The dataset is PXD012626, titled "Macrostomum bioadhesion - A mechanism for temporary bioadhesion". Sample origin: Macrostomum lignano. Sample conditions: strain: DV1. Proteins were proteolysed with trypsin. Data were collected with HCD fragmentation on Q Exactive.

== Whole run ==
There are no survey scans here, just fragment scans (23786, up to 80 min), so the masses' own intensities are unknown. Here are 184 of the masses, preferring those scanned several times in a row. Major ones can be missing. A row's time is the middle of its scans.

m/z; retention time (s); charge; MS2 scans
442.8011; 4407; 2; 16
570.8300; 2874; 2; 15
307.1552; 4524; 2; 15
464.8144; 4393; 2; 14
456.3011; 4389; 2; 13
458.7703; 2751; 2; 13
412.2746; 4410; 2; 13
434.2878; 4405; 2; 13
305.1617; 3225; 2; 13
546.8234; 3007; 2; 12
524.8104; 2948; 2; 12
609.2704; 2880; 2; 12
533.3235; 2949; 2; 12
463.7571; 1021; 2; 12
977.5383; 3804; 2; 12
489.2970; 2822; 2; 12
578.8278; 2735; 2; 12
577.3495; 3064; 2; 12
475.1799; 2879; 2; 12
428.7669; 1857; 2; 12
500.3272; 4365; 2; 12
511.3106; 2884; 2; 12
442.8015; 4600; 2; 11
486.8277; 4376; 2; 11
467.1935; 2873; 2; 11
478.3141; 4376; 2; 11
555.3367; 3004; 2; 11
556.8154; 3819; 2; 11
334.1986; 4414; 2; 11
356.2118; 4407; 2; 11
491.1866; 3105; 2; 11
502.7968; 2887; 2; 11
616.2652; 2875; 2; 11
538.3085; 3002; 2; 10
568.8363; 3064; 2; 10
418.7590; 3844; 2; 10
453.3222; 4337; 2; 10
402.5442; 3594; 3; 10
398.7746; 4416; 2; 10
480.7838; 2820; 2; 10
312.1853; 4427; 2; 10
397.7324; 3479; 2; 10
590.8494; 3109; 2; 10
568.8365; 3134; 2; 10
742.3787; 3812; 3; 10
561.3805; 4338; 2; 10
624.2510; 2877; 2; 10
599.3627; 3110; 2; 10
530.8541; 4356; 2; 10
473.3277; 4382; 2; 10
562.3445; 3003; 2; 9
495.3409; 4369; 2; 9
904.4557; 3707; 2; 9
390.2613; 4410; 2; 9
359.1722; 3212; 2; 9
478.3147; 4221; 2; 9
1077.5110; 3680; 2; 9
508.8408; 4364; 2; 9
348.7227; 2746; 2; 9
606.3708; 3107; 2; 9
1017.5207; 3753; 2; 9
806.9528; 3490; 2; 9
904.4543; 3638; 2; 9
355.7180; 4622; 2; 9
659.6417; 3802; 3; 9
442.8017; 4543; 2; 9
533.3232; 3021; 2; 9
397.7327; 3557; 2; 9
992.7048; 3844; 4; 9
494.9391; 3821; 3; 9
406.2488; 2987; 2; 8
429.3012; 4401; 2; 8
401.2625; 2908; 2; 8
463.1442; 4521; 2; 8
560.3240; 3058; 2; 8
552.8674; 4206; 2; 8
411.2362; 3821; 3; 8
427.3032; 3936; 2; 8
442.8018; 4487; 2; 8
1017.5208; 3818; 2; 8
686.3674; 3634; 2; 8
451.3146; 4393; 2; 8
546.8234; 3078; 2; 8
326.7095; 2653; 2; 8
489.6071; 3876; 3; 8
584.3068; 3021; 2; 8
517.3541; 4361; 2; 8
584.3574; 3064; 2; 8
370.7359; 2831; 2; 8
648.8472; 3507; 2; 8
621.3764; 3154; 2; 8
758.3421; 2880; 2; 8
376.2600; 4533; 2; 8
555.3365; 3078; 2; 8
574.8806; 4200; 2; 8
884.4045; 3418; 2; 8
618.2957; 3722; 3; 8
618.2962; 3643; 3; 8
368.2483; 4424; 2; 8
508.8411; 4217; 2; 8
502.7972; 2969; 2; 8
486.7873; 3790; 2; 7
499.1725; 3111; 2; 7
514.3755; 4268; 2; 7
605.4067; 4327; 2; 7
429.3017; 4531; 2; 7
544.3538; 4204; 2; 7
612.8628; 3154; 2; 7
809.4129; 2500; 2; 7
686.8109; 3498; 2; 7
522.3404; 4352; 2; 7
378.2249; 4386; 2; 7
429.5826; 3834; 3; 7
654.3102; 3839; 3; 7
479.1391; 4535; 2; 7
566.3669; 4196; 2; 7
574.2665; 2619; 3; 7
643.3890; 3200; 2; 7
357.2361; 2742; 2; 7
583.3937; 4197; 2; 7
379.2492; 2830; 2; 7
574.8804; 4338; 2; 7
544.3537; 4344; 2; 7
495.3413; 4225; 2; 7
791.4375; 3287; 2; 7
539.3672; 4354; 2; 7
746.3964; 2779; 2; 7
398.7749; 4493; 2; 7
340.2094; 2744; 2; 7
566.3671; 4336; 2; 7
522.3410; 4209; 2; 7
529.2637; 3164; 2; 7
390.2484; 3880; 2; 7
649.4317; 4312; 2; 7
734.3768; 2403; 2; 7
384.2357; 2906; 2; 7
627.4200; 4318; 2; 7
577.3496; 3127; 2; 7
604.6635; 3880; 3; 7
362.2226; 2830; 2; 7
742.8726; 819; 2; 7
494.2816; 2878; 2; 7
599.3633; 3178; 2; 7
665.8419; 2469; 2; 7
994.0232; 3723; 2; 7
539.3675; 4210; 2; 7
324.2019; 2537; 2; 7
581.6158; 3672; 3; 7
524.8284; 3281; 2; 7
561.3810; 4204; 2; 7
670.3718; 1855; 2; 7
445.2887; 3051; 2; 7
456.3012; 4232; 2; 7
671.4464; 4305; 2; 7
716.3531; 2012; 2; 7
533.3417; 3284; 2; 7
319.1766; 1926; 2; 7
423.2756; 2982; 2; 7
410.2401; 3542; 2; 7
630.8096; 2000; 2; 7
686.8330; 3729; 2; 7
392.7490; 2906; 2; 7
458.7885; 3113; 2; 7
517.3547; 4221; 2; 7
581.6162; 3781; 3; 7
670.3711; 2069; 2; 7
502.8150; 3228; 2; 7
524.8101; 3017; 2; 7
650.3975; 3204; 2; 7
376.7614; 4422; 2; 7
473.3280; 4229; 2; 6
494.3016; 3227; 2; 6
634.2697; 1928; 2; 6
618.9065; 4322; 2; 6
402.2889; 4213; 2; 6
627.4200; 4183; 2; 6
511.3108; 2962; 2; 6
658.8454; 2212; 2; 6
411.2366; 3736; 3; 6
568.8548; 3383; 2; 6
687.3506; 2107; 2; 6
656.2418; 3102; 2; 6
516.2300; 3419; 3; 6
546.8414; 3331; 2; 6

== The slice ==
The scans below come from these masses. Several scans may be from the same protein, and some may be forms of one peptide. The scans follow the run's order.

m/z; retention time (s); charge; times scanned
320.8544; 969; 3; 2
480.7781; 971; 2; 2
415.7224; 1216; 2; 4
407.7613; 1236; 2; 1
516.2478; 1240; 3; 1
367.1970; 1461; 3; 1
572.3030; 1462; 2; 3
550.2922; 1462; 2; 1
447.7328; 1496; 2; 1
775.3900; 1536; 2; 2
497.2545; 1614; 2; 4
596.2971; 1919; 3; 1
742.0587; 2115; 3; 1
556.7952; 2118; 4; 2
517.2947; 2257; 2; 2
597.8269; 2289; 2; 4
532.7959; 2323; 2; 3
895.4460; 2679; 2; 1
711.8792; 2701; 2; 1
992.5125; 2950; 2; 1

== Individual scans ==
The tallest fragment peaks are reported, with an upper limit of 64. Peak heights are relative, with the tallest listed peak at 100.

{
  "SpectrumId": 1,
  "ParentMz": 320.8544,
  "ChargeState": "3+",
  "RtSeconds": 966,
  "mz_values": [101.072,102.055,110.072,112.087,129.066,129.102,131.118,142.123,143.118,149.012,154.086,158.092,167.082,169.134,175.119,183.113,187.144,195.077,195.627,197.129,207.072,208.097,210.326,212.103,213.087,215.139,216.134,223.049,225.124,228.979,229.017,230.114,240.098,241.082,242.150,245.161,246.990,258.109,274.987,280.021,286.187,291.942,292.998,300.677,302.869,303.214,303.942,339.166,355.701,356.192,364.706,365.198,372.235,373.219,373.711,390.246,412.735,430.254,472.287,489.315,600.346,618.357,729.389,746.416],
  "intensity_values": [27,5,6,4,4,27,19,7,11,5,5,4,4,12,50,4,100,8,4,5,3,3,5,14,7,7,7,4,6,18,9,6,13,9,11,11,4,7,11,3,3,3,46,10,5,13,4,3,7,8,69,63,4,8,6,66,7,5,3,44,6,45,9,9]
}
Proposed peptides:
* TLQEVSKR	99%
Protein: Tr-type G domain-containing protein (A0A1I8GCB3)
Assignments: a2 (187.144) | y6-H2O^2 (364.706) | y3 (390.246) | y6-NH3^2 (365.198) | y1 (175.119) | y5 (618.357) | y4 (489.315) | immonium Q (101.072) | y2 (303.214) | int. QE-H2O (240.098) | int. LQ (242.150) | y4^2 (245.161) | y5-H2O^2 (300.677) | y6-NH3 (729.389) | y6 (746.416) | y3-NH3 (373.219) | int. SK (216.134) | int. QE (258.109) | b2 (215.139) | int. QE-CO (230.114) | y5-H2O (600.346) | y6^2 (373.711) | b2-H2O (197.129) | y7^2 (430.254) | immonium E (102.055) | immonium R-NH3 (112.087) | y1-NH3 (158.092) | y3^2 (195.627) | y3-H2O (372.235) | y4-NH3 (472.287) | y2-NH3 (286.187)

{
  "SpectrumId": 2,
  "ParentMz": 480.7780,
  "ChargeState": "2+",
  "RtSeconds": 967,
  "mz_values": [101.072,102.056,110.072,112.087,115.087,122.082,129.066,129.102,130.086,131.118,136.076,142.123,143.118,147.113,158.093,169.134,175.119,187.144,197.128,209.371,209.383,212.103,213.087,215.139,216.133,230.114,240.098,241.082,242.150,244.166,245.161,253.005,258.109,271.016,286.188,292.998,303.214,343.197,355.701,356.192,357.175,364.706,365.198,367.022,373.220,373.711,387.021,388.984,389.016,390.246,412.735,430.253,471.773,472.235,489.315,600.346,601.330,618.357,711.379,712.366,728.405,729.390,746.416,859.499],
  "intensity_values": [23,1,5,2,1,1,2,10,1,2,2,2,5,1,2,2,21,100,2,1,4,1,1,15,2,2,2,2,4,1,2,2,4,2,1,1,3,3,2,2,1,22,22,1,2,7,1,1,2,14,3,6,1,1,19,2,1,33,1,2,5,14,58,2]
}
Same neutral mass as scan 1, at another charge and at about the same time. The peaks in common include that scan's y2, y3, y4, y4^2, y5, y6, y6^2 and y7^2.
Proposed peptides:
* TLQEVSKR	99%
Protein: Tr-type G domain-containing protein (A0A1I8GCB3)
Assignments: a2 (187.144) | y6 (746.416) | y5 (618.357) | immonium Q (101.072) | y6-H2O^2 (364.706) | y6-NH3^2 (365.198) | y1 (175.119) | y4 (489.315) | b2 (215.139) | y6-NH3 (729.390) | y3 (390.246) | y6^2 (373.711) | y7^2 (430.253) | y6-H2O (728.405) | int. QE (258.109) | int. LQ (242.150) | y2 (303.214) | b3 (343.197) | y3-NH3 (373.220) | y5-H2O (600.346) | int. SK (216.133) | int. QE-H2O (240.098) | int. QE-CO (230.114) | y7 (859.499) | y1-NH3 (158.093) | y4^2 (245.161) | immonium R-NH3 (112.087) | b2-H2O (197.128) | y5-NH3 (601.330) | immonium E (102.056) | parent-H2O^2 (471.773) | int. QEV (357.175) | y2-NH3 (286.188)

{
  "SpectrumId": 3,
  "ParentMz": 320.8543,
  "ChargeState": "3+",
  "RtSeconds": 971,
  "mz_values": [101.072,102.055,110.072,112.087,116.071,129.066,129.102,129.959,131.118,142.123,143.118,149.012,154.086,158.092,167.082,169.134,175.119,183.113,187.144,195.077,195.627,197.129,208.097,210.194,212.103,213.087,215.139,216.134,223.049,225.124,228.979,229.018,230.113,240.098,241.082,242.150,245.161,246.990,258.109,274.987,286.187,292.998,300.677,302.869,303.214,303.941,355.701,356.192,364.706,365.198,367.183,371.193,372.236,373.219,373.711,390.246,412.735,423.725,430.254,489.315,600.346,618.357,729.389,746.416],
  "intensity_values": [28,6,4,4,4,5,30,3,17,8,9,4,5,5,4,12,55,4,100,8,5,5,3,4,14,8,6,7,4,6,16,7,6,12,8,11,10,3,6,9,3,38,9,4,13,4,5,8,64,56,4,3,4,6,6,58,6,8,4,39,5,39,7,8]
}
The same precursor as scan 1 and at about the same time. Recurring here: scan 1's y3, y3^2, y4, y4^2, y5, y6, y6^2 and y7^2.
Proposed peptides:
* TLQEVSKR	99%
Protein: Tr-type G domain-containing protein (A0A1I8GCB3)
Assignments: a2 (187.144) | y6-H2O^2 (364.706) | y3 (390.246) | y6-NH3^2 (365.198) | y1 (175.119) | y4 (489.315) | y5 (618.357) | immonium Q (101.072) | y2 (303.214) | int. QE-H2O (240.098) | int. LQ (242.150) | y4^2 (245.161) | y5-H2O^2 (300.677) | y6 (746.416) | int. SK (216.134) | y6-NH3 (729.389) | y3-NH3 (373.219) | int. QE-CO (230.113) | b2 (215.139) | int. QE (258.109) | y6^2 (373.711) | immonium E (102.055) | y1-NH3 (158.092) | y3^2 (195.627) | b2-H2O (197.129) | y5-H2O (600.346) | immonium R-NH3 (112.087) | y3-H2O (372.236) | y7^2 (430.254) | y2-NH3 (286.187) | int. LQE (371.193)

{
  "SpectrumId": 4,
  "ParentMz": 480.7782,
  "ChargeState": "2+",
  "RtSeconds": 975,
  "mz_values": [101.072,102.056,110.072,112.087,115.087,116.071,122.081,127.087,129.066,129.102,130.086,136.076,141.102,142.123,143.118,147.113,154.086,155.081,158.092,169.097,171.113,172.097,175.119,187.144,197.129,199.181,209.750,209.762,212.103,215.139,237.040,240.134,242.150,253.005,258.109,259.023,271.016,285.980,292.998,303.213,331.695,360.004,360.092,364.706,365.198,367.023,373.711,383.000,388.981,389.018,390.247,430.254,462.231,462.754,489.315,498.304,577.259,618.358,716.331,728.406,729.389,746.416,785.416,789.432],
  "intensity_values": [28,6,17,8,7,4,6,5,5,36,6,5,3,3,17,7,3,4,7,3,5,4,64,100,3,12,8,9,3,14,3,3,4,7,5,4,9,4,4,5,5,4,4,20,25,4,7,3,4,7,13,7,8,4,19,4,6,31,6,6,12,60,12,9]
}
Same precursor as scan 2 and at about the same time. Shared peaks include that scan's y1, y2, y3, y4, y5, y6, y6^2 and y7^2.
Proposed peptides:
* TLQEVSKR	99%
Protein: Tr-type G domain-containing protein (A0A1I8GCB3)
Assignments: a2 (187.144) | y1 (175.119) | y6 (746.416) | y5 (618.358) | immonium Q (101.072) | y6-NH3^2 (365.198) | y6-H2O^2 (364.706) | y4 (489.315) | b2 (215.139) | y3 (390.247) | y6-NH3 (729.389) | immonium R-NH3 (112.087) | y6^2 (373.711) | y7^2 (430.254) | y1-NH3 (158.092) | immonium E (102.056) | y6-H2O (728.406) | y2 (303.213) | int. QE (258.109) | int. LQ (242.150) | b2-H2O (197.129)

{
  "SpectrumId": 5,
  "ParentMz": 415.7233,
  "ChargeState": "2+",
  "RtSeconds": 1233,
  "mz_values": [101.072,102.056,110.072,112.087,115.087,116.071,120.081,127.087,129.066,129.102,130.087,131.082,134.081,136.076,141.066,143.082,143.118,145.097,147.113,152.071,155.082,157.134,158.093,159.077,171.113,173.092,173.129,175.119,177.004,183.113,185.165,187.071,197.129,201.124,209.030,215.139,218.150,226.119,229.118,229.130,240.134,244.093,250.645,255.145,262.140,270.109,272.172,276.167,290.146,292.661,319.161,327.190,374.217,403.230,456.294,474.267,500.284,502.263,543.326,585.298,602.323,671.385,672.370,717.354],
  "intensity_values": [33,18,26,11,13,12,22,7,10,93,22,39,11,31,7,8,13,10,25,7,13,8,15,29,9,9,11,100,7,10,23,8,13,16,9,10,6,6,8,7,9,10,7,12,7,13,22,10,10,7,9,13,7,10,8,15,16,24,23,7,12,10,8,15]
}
Proposed peptides:
* LDQAIDR	90%
Assignments: y1 (175.119) | immonium Q (101.072) | a2 (201.124) | y4 (474.267) | y1-NH3 (158.093) | y6 (717.354) | y5 (602.323) | immonium R-NH3 (112.087) | y2 (290.146) | y3 (403.230) | b2 (229.118) | y5-H2O^2 (292.661) | y5-NH3 (585.298)

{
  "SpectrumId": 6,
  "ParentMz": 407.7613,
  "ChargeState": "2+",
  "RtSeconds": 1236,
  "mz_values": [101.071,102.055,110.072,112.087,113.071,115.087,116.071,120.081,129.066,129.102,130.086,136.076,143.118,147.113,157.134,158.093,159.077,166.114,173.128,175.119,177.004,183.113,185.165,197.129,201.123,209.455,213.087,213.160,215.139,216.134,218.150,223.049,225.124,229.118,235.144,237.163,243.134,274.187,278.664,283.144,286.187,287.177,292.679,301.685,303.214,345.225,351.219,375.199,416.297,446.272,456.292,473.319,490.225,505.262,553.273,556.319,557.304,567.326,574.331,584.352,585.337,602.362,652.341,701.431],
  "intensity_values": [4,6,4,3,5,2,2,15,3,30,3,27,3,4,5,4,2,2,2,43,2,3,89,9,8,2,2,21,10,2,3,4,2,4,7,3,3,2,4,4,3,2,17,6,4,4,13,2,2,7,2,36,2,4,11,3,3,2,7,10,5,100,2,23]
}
Proposed peptides:
* LVEGLKR	99%
Protein: Tr-type G domain-containing protein (A0A1I8GCB3)
Assignments: y5 (602.362) | a2 (185.165) | y1 (175.119) | y4 (473.319) | y6 (701.431) | b2 (213.160) | y5-H2O^2 (292.679) | y6^2 (351.219) | y5-H2O (584.352) | int. VE-CO (201.123) | y5^2 (301.685) | immonium E (102.055) | y5-NH3 (585.337) | y2 (303.214) | int. VE (229.118) | y1-NH3 (158.093) | y2-NH3 (286.187) | immonium R-NH3 (112.087) | y4^2 (237.163) | y3 (416.297) | y4-NH3 (456.292)

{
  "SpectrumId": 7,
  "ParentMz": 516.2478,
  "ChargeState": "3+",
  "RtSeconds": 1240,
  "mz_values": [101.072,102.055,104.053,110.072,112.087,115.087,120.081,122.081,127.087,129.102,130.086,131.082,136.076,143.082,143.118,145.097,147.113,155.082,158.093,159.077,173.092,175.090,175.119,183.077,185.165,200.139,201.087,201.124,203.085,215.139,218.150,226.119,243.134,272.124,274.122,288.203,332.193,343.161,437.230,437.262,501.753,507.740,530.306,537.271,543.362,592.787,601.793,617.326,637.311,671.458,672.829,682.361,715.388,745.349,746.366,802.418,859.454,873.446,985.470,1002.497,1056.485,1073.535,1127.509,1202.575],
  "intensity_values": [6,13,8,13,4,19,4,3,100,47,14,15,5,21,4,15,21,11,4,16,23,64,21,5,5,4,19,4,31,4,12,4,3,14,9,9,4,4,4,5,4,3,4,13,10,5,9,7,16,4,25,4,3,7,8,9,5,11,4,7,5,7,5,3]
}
Proposed peptides:
* AMAAEAEANREANAK	99%
Protein: a variant or close relative of Reverse transcriptase domain-containing protein (A0A1I8IC22)
Assignments: a2 (175.090) | y1-H2O (129.102) | b2 (203.085) | y13^2 (672.829) | y1 (147.113) | y12^2 (637.311) | int. AAE (272.124) | y1-NH3 (130.086) | immonium E (102.055) | y10^2 (537.271) | y2 (218.150) | y11^2 (601.793) | b3 (274.122) | y7 (802.418) | immonium M (104.053) | y10 (1073.535) | y9 (1002.497) | y11-H2O^2 (592.787) | int. AAEA (343.161) | y3 (332.193) | y2-NH3 (201.124) | y8^2 (437.230) | y2-H2O (200.139) | immonium R-NH3 (112.087) | y9^2 (501.753) | y9-NH3 (985.470) | y11 (1202.575)

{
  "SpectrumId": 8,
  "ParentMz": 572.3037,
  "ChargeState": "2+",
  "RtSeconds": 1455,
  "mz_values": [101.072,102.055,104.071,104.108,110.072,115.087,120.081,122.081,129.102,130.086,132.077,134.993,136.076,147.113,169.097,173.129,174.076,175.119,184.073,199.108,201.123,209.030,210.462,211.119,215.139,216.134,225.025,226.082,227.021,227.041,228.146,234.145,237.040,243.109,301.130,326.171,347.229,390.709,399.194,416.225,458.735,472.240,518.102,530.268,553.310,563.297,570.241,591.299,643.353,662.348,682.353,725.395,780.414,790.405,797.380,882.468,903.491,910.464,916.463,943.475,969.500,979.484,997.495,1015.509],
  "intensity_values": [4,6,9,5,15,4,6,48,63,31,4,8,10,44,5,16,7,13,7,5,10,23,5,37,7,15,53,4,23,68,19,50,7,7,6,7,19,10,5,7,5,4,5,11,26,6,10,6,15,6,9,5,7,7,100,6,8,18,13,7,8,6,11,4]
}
Proposed peptides:
* ARPLDEDLSK	99%
Protein: Tr-type G domain-containing protein (A0A1I8GCB3)
Assignments: b7 (797.380) | y1-H2O (129.102) | y2 (234.145) | y1 (147.113) | b2-NH3 (211.119) | y1-NH3 (130.086) | b5 (553.310) | b2 (228.146) | y3 (347.229) | b8 (910.464) | y2-H2O (216.134) | y8 (916.463) | b9 (997.495) | int. PLDED (570.241) | b6 (682.353) | a9 (969.500) | int. PLD (326.171) | parent-H2O^2 (563.297) | y5 (591.299) | a8 (882.468) | immonium E (102.055) | b9-H2O (979.484) | b7^2 (399.194) | y8^2 (458.735)
Probable second peptide in the scan: TVYHLNPSGR, 2+, precursor 572.30. Ions: y1 (175.119) | b2 (201.123) | y4 (416.225) | y5 (530.268) | y6 (643.353) | y7 (780.414) | y8 (943.475)

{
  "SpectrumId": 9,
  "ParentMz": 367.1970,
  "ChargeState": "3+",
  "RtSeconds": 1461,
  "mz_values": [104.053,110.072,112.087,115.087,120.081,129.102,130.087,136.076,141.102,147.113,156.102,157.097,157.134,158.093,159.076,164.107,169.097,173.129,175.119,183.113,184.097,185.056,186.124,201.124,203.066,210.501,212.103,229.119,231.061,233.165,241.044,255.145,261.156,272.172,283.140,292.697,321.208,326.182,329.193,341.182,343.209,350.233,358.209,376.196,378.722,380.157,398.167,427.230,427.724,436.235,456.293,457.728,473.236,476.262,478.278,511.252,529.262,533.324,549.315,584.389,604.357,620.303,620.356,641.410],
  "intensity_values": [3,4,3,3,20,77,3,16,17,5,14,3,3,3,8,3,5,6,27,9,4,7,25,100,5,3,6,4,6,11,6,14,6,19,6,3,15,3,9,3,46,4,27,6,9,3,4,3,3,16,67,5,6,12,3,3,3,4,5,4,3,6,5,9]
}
Proposed peptides:
* DIDDGKIAPR	99%
Protein: Tr-type G domain-containing protein (A0A1I8GCB3)
Assignments: a2 (201.124) | y4 (456.293) | y3 (343.209) | y1 (175.119) | int. GK (186.124) | y2 (272.172) | int. AP-CO (141.102) | y8^2 (436.235) | y6^2 (321.208) | y2-NH3 (255.145) | y7^2 (378.722) | y6 (641.410) | int. DD (231.061) | int. DD-CO (203.066) | int. AP (169.097) | y5 (584.389) | b2 (229.119) | y8-NH3^2 (427.724) | y8-H2O^2 (427.230) | y1-NH3 (158.093) | y5^2 (292.697) | y3-NH3 (326.182) | immonium R-NH3 (112.087)

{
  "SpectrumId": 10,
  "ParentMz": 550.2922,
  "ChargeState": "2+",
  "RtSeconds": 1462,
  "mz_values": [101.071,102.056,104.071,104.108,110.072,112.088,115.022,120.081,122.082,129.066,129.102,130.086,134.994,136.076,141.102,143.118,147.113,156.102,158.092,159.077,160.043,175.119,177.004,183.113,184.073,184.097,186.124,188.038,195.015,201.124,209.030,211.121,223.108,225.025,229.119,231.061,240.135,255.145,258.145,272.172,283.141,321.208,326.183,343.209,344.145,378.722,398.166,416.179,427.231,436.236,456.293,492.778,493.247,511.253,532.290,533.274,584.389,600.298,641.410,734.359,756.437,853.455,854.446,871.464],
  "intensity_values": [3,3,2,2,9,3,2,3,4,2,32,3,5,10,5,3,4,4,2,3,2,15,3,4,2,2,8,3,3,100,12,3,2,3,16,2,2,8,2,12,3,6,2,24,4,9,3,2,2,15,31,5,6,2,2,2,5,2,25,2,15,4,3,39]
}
The same neutral mass as scan 9, in a different charge state and at about the same time. Recurring here: scan 9's y2, y3, y4, y5, y6, y6^2, y7^2 and y8^2.
Proposed peptides:
* DIDDGKIAPR	99%
Protein: Tr-type G domain-containing protein (A0A1I8GCB3)
Assignments: a2 (201.124) | y8 (871.464) | y4 (456.293) | y6 (641.410) | y3 (343.209) | b2 (229.119) | y8^2 (436.236) | y7 (756.437) | y1 (175.119) | y2 (272.172) | y7^2 (378.722) | y2-NH3 (255.145) | int. GK (186.124) | y6^2 (321.208) | y9^2 (492.778) | y5 (584.389) | y8-H2O (853.455) | b3 (344.145) | immonium R-NH3 (112.088) | int. DD (231.061) | y3-NH3 (326.183) | y8-H2O^2 (427.231) | int. DDGK (416.179) | y1-NH3 (158.092)

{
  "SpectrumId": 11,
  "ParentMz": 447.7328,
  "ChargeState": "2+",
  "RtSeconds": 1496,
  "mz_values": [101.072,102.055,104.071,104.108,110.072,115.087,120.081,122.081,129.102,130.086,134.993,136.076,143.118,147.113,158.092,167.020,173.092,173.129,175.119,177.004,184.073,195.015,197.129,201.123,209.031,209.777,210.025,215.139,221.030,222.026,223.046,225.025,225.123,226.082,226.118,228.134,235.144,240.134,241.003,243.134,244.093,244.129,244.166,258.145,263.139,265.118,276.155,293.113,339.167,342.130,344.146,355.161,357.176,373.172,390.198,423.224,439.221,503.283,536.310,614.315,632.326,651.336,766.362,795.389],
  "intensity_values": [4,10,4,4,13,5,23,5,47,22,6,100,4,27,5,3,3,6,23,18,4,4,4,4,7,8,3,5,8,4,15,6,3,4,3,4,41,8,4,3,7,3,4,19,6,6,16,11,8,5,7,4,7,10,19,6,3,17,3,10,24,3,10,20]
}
Proposed peptides:
* KDDLFEK	95%
Protein: Tr-type G domain-containing protein (A0A1I8GCB3)
Assignments: y1-H2O (129.102) | y1 (147.113) | immonium F (120.081) | y1-NH3 (130.086) | y2-H2O (258.145) | y2 (276.155) | y6 (766.362) | immonium E (102.055) | int. DDL (344.146) | y3 (423.224) | b3-NH3 (342.130) | b2 (244.129) | y4 (536.310) | y5 (651.336) | parent-NH3^2 (439.221) | b2-H2O (226.118)
Probable second peptide in the scan: VYELNEK, 2+, precursor 447.73. Ions: b2 (263.139) | y3 (390.198) | y4 (503.283) | y5 (632.326) | y6 (795.389)

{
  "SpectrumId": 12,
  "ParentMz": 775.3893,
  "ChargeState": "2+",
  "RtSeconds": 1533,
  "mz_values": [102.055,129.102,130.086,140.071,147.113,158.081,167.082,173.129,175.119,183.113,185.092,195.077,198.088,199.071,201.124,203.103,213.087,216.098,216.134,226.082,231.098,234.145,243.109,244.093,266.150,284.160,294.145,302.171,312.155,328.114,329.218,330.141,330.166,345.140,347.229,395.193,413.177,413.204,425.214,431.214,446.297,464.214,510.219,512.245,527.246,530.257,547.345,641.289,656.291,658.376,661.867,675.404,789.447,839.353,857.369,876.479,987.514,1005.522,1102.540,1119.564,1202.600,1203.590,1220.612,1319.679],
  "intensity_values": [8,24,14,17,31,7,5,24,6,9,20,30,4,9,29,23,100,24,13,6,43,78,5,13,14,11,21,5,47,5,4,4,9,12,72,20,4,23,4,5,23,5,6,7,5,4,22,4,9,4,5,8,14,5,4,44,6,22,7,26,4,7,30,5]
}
Proposed peptides:
* ETVTNESNQTVLSK	99%
Protein: Tr-type G domain-containing protein (A0A1I8GCB3)
Assignments: b2-H2O (213.087) | y2 (234.145) | y3 (347.229) | b3-H2O (312.155) | y8 (876.479) | b2 (231.098) | y1 (147.113) | y11 (1220.612) | int. TV (201.124) | y10 (1119.564) | int. TV-CO (173.129) | y1-H2O (129.102) | int. TN (216.098) | a2 (203.103) | y4 (446.297) | b4-H2O (413.204) | y5 (547.345) | y9 (1005.522) | y7 (789.447) | y1-NH3 (130.086) | y2-H2O (216.134) | int. NE (244.093) | int. TNE (345.140) | b6-H2O (656.291) | int. TV-H2O (183.113) | b3 (330.166) | y6 (675.404) | a1 (102.055) | y11-NH3 (1203.590) | y10-NH3 (1102.540) | int. NE-H2O (226.082) | y9-H2O (987.514) | b4 (431.214) | y12 (1319.679) | a3 (302.171) | int. NQ (243.109) | b5-H2O (527.246) | int. SNQ (330.141) | y3-H2O (329.218) | b8-H2O (857.369) | y11-H2O (1202.600) | y6-NH3 (658.376) | int. TN-H2O (198.088)

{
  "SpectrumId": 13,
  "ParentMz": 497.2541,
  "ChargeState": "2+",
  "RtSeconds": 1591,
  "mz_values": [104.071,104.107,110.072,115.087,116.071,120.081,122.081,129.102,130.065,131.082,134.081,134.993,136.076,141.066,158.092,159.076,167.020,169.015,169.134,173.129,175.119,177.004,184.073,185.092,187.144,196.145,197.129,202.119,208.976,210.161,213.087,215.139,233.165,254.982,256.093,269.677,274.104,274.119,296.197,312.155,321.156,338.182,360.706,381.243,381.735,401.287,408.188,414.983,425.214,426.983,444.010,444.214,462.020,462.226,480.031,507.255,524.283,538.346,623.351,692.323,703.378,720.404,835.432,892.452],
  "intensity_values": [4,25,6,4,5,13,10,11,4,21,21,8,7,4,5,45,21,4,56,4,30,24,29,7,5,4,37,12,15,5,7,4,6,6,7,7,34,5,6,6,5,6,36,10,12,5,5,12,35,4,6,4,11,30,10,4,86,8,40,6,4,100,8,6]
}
Proposed peptides:
* TGDPVVSYR	99%
Protein: Tr-type G domain-containing protein (A0A1I8GCB3)
Assignments: y6 (720.404) | y4 (524.283) | int. PV-CO (169.134) | b2 (159.076) | y5 (623.351) | int. PV (197.129) | y6^2 (360.706) | y3 (425.214) | b3 (274.104) | y1 (175.119) | a2 (131.082) | y7 (835.432) | int. DP (213.087) | int. DP-CO (185.092) | b3-H2O (256.093) | immonium Y (136.076) | int. PVV (296.197) | y8 (892.452) | int. DPV (312.155) | y2 (338.182) | y3-NH3 (408.188) | y1-NH3 (158.092) | y2-NH3 (321.156) | b2-H2O (141.066) | y6-NH3 (703.378) | y4-NH3 (507.255)

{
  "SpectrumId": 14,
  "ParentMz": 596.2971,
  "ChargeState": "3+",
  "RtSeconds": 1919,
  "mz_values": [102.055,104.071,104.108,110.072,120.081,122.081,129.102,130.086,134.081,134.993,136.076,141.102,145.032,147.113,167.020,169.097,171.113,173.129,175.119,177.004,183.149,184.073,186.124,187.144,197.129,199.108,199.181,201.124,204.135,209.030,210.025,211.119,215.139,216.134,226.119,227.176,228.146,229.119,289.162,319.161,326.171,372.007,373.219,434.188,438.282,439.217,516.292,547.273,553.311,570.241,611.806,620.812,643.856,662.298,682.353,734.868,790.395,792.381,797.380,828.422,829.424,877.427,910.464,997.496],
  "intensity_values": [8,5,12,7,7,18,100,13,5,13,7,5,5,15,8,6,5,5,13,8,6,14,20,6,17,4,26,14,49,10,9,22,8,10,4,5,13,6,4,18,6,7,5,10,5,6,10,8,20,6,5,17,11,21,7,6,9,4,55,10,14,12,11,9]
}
Compared with scan 8, this peptide measures about 643.28 Da heavier. The peaks in common include that scan's b2, b5, b6, b7, b8, b9 and y1. Shifted by that mass: scan 8's y2 to 877.427 (y8 here).
Proposed peptides:
* ARPLDEDLSKDIDDGK	99%
Protein: Tr-type G domain-containing protein (A0A1I8GCB3)
Assignments: y1-H2O (129.102) | b7 (797.380) | y2 (204.135) | b2-NH3 (211.119) | y6 (662.298) | b5 (553.311) | y2-H2O (186.124) | y3 (319.161) | b11^2 (620.812) | y1 (147.113) | int. LS (201.124) | b2 (228.146) | y1-NH3 (130.086) | y8 (877.427) | b8 (910.464) | y4 (434.188) | int. SK (216.134) | b9 (997.496) | y7 (790.395) | y5 (547.273) | immonium E (102.055) | b6 (682.353) | int. LD (229.119) | int. PLD (326.171) | y8^2 (439.217) | int. PLDED (570.241) | b13^2 (734.868) | b11-H2O^2 (611.806) | int. LS-CO (173.129) | b4 (438.282) | b14^2 (792.381)

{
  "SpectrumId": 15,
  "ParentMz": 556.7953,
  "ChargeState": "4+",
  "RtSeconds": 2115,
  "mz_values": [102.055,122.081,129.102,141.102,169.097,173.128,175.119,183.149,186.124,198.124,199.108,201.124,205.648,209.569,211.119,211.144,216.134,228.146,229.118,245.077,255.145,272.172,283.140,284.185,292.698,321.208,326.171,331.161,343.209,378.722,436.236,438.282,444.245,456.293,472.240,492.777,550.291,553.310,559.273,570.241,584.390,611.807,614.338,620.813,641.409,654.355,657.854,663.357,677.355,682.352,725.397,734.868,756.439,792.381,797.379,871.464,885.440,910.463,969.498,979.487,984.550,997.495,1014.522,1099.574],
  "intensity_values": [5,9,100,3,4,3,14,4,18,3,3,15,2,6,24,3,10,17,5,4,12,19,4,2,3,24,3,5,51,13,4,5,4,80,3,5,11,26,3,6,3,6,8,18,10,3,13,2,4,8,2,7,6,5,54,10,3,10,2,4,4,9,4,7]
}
Compared with scan 14, the neutral mass is about 437.28 Da heavier. Shared peaks include that scan's b5, b6, b7, b8, b9, b11^2, b13^2 and b14^2. Shifted by that mass: that scan's y1 to 584.390 (y5 here), y2 to 641.409 (y6 here), y3 to 756.439 (y7 here), y4 to 871.464 (y8 here), y5 to 984.550 (y9 here).
Proposed peptides:
* ARPLDEDLSKDIDDGKIAPR	99%
Protein: Tr-type G domain-containing protein (A0A1I8GCB3)
Assignments: y4 (456.293) | b7 (797.379) | y3 (343.209) | b5 (553.310) | b2-NH3 (211.119) | y6^2 (321.208) | y2 (272.172) | int. GK (186.124) | b11^2 (620.813) | b2 (228.146) | int. LS (201.124) | y1 (175.119) | y7^2 (378.722) | y12^2 (657.854) | y2-NH3 (255.145) | y10^2 (550.291) | b8 (910.463) | y8 (871.464) | int. SK (216.134) | y6 (641.409) | b9 (997.495) | b6 (682.352) | y11^2 (614.338) | y10 (1099.574) | b13^2 (734.868) | b11-H2O^2 (611.807) | int. PLDED (570.241) | y7 (756.439) | int. LD (229.118) | b4 (438.282) | b14^2 (792.381) | immonium E (102.055) | int. SKD (331.161) | y9^2 (492.777) | int. PL-CO (183.149) | int. AP (169.097) | y8^2 (436.236) | b12^2 (677.355) | int. DE (245.077) | b9-H2O (979.487) | int. DLSK (444.245) | y9 (984.550) | y5^2 (292.698) | int. AP-CO (141.102) | int. PL (211.144) | int. PLD (326.171) | y5 (584.390) | int. SK-H2O (198.124) | int. KDID (472.240) | int. LS-CO (173.128) | a6 (654.355) | a9 (969.498) | y5-NH3^2 (284.185)

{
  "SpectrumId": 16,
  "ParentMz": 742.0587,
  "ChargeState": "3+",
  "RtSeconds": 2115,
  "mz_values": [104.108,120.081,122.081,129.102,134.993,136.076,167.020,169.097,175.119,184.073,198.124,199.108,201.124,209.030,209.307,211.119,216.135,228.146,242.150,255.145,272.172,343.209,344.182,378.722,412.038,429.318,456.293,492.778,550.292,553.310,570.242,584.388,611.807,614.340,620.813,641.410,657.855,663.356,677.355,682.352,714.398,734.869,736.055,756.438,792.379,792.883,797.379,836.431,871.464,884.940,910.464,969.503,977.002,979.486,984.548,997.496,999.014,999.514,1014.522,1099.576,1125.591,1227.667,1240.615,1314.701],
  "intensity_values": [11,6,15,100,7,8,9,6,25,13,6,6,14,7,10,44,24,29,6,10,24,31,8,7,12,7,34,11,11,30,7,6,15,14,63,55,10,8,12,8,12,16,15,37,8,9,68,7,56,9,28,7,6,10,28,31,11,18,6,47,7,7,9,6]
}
Same neutral mass as scan 15, in a different charge state and at about the same time. Recurring here: that scan's y7^2, y8, y9, y9^2, y10, y10^2, y11^2 and y12^2.
Proposed peptides:
* ARPLDEDLSKDIDDGKIAPR	99%
Protein: Tr-type G domain-containing protein (A0A1I8GCB3)
Assignments: b7 (797.379) | b11^2 (620.813) | y8 (871.464) | y6 (641.410) | y10 (1099.576) | b2-NH3 (211.119) | y7 (756.438) | y4 (456.293) | b9 (997.496) | y3 (343.209) | b5 (553.310) | b2 (228.146) | b8 (910.464) | y9 (984.548) | y1 (175.119) | int. SK (216.135) | y2 (272.172) | y18^2 iso1 (999.514) | b13^2 (734.869) | b11-H2O^2 (611.807) | parent-H2O^3 (736.055) | y11^2 (614.340) | int. LS (201.124) | y13^2 (714.398) | b12^2 (677.355) | y10^2 (550.292) | y9^2 (492.778) | y18^2 (999.014) | y2-NH3 (255.145) | b9-H2O (979.486) | y12^2 (657.855) | b11 (1240.615) | b16^2 (884.940) | b14^2 iso1 (792.883) | b14^2 (792.379) | b6 (682.352) | b10 (1125.591) | y7^2 (378.722) | a9 (969.503) | y11 (1227.667) | y15^2 (836.431) | int. PLDED (570.242) | int. SK-H2O (198.124) | int. AP (169.097) | b18^2 (977.002) | y12 (1314.701) | y5 (584.388)

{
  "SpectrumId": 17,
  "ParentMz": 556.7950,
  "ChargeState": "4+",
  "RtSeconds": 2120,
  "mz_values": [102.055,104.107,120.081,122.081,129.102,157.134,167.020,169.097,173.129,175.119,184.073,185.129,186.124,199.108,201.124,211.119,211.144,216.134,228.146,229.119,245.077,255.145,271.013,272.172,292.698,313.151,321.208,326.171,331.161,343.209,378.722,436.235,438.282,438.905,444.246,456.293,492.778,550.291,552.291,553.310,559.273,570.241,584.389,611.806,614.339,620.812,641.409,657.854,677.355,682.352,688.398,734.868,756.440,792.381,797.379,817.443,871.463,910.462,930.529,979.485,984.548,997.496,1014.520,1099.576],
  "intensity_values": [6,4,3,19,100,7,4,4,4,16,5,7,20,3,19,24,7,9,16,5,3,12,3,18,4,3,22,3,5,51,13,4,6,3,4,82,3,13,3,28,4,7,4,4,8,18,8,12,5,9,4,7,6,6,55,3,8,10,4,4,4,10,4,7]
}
Same precursor as scan 15 and at about the same time. Recurring here: scan 15's y8, y8^2, y9, y9^2, y10, y10^2, y11^2 and y12^2.
Proposed peptides:
* ARPLDEDLSKDIDDGKIAPR	99%
Protein: Tr-type G domain-containing protein (A0A1I8GCB3)
Assignments: y4 (456.293) | b7 (797.379) | y3 (343.209) | b5 (553.310) | b2-NH3 (211.119) | y6^2 (321.208) | int. GK (186.124) | int. LS (201.124) | b11^2 (620.812) | y2 (272.172) | y1 (175.119) | b2 (228.146) | y7^2 (378.722) | y10^2 (550.291) | y12^2 (657.854) | y2-NH3 (255.145) | b9 (997.496) | b8 (910.462) | b6 (682.352) | int. SK (216.134) | y6 (641.409) | y8 (871.463) | y11^2 (614.339) | b13^2 (734.868) | int. IA (185.129) | int. PL (211.144) | int. PLDED (570.241) | int. IA-CO (157.134) | y10 (1099.576) | b4 (438.282) | b14^2 (792.381) | immonium E (102.055) | y7 (756.440) | int. SKD (331.161) | b12^2 (677.355) | int. LD (229.119) | y5 (584.389) | b11-H2O^2 (611.806) | int. DLSK (444.246) | y9 (984.548) | b9-H2O (979.485) | int. LS-CO (173.129) | y8^2 (436.235) | int. AP (169.097) | y5^2 (292.698) | y9^2 (492.778) | parent-H2O^4 (552.291) | int. DE (245.077) | y12^3 (438.905) | int. PLD (326.171) | int. SKD-H2O (313.151)

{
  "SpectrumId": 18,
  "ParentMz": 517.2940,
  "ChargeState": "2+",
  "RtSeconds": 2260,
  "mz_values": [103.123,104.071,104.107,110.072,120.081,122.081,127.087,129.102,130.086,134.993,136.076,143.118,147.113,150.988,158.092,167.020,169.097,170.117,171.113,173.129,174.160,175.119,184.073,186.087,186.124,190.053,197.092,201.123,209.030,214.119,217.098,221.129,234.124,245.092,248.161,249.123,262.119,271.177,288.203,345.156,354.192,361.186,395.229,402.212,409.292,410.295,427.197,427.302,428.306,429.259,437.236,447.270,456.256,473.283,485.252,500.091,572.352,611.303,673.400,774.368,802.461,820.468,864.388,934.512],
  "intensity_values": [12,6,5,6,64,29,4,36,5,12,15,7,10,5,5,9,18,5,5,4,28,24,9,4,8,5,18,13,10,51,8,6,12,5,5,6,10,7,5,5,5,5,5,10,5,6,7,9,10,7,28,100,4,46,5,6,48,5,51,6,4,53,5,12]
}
Proposed peptides:
* VNFTVGQIR	99%
Protein: a variant or close relative of Tr-type G domain-containing protein (A0A1I8GCB3)
Assignments: immonium F (120.081) | y7 (820.468) | y6 (673.400) | b2 (214.119) | y5 (572.352) | y4 (473.283) | y1 (175.119) | b2-NH3 (197.092) | int. TV (201.123) | y8 (934.512) | int. NF-CO (234.124) | int. NF (262.119) | a2 (186.124) | y2-NH3 (271.177) | int. FT-CO (221.129) | int. FT (249.123) | y1-NH3 (158.092) | b3 (361.186) | y2 (288.203) | y4-NH3 (456.256) | int. TV-CO (173.129) | y7-H2O (802.461) | int. GQ (186.087)

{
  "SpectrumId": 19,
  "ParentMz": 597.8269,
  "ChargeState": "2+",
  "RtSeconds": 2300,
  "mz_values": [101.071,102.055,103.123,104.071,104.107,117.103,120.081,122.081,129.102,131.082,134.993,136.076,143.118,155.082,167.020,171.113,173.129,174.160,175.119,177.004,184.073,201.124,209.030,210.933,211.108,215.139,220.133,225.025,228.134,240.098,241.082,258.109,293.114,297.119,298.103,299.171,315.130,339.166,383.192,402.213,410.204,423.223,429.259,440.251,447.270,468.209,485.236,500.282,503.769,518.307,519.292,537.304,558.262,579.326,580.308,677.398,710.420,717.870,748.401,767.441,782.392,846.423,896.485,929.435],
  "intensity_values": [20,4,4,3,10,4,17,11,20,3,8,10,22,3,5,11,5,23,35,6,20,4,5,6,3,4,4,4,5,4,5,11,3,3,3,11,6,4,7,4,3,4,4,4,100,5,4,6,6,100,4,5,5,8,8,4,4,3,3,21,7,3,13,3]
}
Proposed peptides:
* GLQEGIPPLDR	99%
Protein: Tr-type G domain-containing protein (A0A1I8GCB3)
Assignments: y1 (175.119) | a2 (143.118) | y7 (767.441) | immonium Q (101.071) | y8 (896.485) | b2 (171.113) | b3 (299.171) | b6-H2O (580.308) | y5-H2O (579.326) | int. QEG (315.130) | y9-H2O^2 (503.769) | y4 (500.282) | b5-NH3 (468.209) | y6 (710.420) | int. PPLD (423.223) | immonium E (102.055) | b5 (485.236) | int. QEG-H2O (297.119) | b4-H2O (410.204)

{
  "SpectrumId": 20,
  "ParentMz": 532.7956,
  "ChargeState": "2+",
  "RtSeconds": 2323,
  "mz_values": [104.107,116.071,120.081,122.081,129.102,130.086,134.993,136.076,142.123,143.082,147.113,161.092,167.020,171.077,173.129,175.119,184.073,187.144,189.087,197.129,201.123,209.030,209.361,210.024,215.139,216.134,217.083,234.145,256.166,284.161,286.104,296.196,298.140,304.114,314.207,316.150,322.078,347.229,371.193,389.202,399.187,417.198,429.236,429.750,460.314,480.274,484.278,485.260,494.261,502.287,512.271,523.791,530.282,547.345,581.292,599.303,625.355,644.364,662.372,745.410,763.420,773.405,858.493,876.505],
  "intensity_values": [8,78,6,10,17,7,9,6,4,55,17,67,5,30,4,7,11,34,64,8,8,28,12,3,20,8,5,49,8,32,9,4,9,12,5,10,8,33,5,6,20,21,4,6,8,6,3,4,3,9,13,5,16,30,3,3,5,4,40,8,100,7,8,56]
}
Proposed peptides:
* STLTDSLLSK	99%
Protein: Tr-type G domain-containing protein (A0A1I8GCB3)
Assignments: y7 (763.420) | a2 (161.092) | b2 (189.087) | y8 (876.505) | y2 (234.145) | y6 (662.372) | int. TL-CO (187.144) | y3 (347.229) | b3-H2O (284.161) | b2-H2O (171.077) | y5 (547.345) | int. LTDS (417.198) | int. TL (215.139) | y1 (147.113) | y1-H2O (129.102) | int. TDS (304.114) | int. DSL (316.150) | int. TDS-H2O (286.104) | int. DSL-H2O (298.140) | y4 (460.314) | y7-H2O (745.410) | int. TL-H2O (197.129) | y2-H2O (216.134) | y8-H2O (858.493) | int. SL (201.123) | y1-NH3 (130.086) | y9-H2O^2 (480.274) | y8-H2O^2 (429.750) | int. SLL (314.207) | parent-H2O^2 (523.791) | int. TD (217.083) | int. DSLL (429.236) | int. SL-CO (173.129) | y6-H2O (644.364) | int. SLL-H2O (296.196)

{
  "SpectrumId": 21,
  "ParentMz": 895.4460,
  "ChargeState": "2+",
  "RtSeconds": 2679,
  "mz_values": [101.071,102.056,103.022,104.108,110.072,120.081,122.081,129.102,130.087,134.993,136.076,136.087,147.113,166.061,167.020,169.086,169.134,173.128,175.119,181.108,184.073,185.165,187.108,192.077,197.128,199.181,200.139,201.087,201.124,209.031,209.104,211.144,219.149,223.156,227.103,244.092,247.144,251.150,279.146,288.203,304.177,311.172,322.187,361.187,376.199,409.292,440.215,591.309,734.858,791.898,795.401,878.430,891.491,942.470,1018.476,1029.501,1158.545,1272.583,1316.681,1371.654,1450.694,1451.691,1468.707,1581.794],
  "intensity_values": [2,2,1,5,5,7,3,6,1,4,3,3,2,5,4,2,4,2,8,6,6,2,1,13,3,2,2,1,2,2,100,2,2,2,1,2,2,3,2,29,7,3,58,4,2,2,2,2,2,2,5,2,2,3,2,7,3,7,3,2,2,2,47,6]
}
Proposed peptides:
* AHLPVNESFGFTSDLR	99%
Protein: Tr-type G domain-containing protein (A0A1I8GCB3)
Assignments: b2 (209.104) | b3 (322.187) | y13 (1468.707) | y2 (288.203) | y1 (175.119) | y9 (1029.501) | y11 (1272.583) | b3-H2O (304.177) | immonium F (120.081) | a2 (181.108) | y14 (1581.794) | immonium H (110.072) | y7 (795.401) | int. PV-CO (169.134) | y8 (942.470) | int. PV (197.128) | y10 (1158.545) | int. PVN (311.172) | int. HL (251.150) | int. HL-CO (223.156) | y13-NH3 (1451.691) | y12 (1371.654) | int. NE (244.092) | int. LP (211.144) | y13-H2O (1450.694) | int. PVNE (440.215) | y13^2 (734.858) | immonium E (102.056) | y5 (591.309)

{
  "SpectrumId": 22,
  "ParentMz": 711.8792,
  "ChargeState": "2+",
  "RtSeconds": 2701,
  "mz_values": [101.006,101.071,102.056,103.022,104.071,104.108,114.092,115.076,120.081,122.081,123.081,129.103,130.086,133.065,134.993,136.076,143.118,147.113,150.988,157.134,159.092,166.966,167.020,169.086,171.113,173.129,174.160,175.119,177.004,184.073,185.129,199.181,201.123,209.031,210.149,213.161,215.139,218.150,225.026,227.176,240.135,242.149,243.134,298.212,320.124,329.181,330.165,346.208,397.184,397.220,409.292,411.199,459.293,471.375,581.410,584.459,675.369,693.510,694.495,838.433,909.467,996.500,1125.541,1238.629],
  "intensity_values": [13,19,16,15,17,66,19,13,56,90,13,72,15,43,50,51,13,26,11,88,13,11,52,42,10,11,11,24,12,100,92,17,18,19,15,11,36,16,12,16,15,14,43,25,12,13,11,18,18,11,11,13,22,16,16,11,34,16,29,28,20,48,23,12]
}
Proposed peptides:
* ALLESAYSELQAK	99%
Protein: NADH dehydrogenase [ubiquinone] 1 beta subcomplex subunit 9 (BOX15_Mlig005215g1, A0A267G047)
Assignments: b2 (185.129) | a2 (157.134) | y1-H2O (129.103) | immonium Y (136.076) | y9 (996.500) | y6 (675.369) | y7 (838.433) | y1 (147.113) | b3 (298.212) | y10 (1125.541) | y4 (459.293) | y8 (909.467) | immonium Q (101.071) | y2-NH3 (201.123) | y3 (346.208) | immonium E (102.056) | y2 (218.150) | y1-NH3 (130.086) | y3-NH3 (329.181) | y11 (1238.629) | int. LES (330.165)

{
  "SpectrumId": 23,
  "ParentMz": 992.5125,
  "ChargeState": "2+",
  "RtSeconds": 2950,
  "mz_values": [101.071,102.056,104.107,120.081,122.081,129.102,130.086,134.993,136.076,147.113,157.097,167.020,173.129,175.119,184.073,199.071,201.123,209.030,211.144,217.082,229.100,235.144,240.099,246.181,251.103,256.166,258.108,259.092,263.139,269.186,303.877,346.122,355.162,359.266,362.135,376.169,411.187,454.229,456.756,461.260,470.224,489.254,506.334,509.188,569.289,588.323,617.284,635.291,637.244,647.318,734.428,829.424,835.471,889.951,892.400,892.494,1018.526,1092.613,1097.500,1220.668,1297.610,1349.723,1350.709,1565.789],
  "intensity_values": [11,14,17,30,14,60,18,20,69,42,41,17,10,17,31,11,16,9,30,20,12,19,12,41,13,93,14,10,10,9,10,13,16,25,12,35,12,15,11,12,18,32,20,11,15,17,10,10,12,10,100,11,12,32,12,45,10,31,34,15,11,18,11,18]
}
Proposed peptides:
* GVVYSEEQVTGTPMFIVK	99%
Protein: Tr-type G domain-containing protein (A0A1I8GCB3)
Assignments: y6 (734.428) | b3 (256.166) | immonium Y (136.076) | a2 (129.102) | y8 (892.494) | y1 (147.113) | y2 (246.181) | b2 (157.097) | int. PMF (376.169) | int. PMFI (489.254) | y10 (1092.613) | immonium F (120.081) | y3 (359.266) | y4 (506.334) | int. SE (217.082) | int. VY-CO (235.144) | y14 (1565.789) | y12 (1349.723) | y1-NH3 (130.086) | int. PMFIV (588.323) | int. VT (201.123) | y11 (1220.668) | immonium E (102.056) | int. EQ (258.108) | int. YS (251.103) | int. SEE (346.122) | int. EQ-H2O (240.099) | b8 (892.400) | y7 (835.471) | int. PM (229.100) | int. YSEE (509.188) | int. SE-H2O (199.071) | immonium Q (101.071) | int. EE (259.092) | int. VT-CO (173.129) | int. VY (263.139)

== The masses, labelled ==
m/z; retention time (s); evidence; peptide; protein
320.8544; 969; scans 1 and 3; TLQEVSKR; Tr-type G domain-containing protein (A0A1I8GCB3)
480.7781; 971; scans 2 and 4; TLQEVSKR; Tr-type G domain-containing protein (A0A1I8GCB3)
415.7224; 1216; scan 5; LDQAIDR; -
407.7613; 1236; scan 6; LVEGLKR; Tr-type G domain-containing protein (A0A1I8GCB3)
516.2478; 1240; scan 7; AMAAEAEANREANAK; a variant or close relative of Reverse transcriptase domain-containing protein (A0A1I8IC22)
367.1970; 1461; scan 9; DIDDGKIAPR; Tr-type G domain-containing protein (A0A1I8GCB3)
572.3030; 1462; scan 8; ARPLDEDLSK; Tr-type G domain-containing protein (A0A1I8GCB3)
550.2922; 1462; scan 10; DIDDGKIAPR; Tr-type G domain-containing protein (A0A1I8GCB3)
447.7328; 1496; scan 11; KDDLFEK; Tr-type G domain-containing protein (A0A1I8GCB3)
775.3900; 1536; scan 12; ETVTNESNQTVLSK; Tr-type G domain-containing protein (A0A1I8GCB3)
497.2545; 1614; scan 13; TGDPVVSYR; Tr-type G domain-containing protein (A0A1I8GCB3)
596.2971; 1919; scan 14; ARPLDEDLSKDIDDGK; Tr-type G domain-containing protein (A0A1I8GCB3)
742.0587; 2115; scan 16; ARPLDEDLSKDIDDGKIAPR; Tr-type G domain-containing protein (A0A1I8GCB3)
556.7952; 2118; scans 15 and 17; ARPLDEDLSKDIDDGKIAPR; Tr-type G domain-containing protein (A0A1I8GCB3)
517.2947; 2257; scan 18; VNFTVGQIR; a variant or close relative of Tr-type G domain-containing protein (A0A1I8GCB3)
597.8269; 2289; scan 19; GLQEGIPPLDR; Tr-type G domain-containing protein (A0A1I8GCB3)
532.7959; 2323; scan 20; STLTDSLLSK; Tr-type G domain-containing protein (A0A1I8GCB3)
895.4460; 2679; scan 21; AHLPVNESFGFTSDLR; Tr-type G domain-containing protein (A0A1I8GCB3)
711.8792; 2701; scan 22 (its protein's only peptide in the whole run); ALLESAYSELQAK; NADH dehydrogenase [ubiquinone] 1 beta subcomplex subunit 9 (A0A267G047) (rests on one peptide)
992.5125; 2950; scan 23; GVVYSEEQVTGTPMFIVK; Tr-type G domain-containing protein (A0A1I8GCB3)

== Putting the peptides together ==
- Scans 1, 2, 3, 4, 6, 8, 9, 10, 11, 12, 13, 14, 15, 16, 17, 18, 19, 20, 21 and 23: 14 peptides of Tr-type G domain-containing protein (A0A1I8GCB3) or of its close relatives.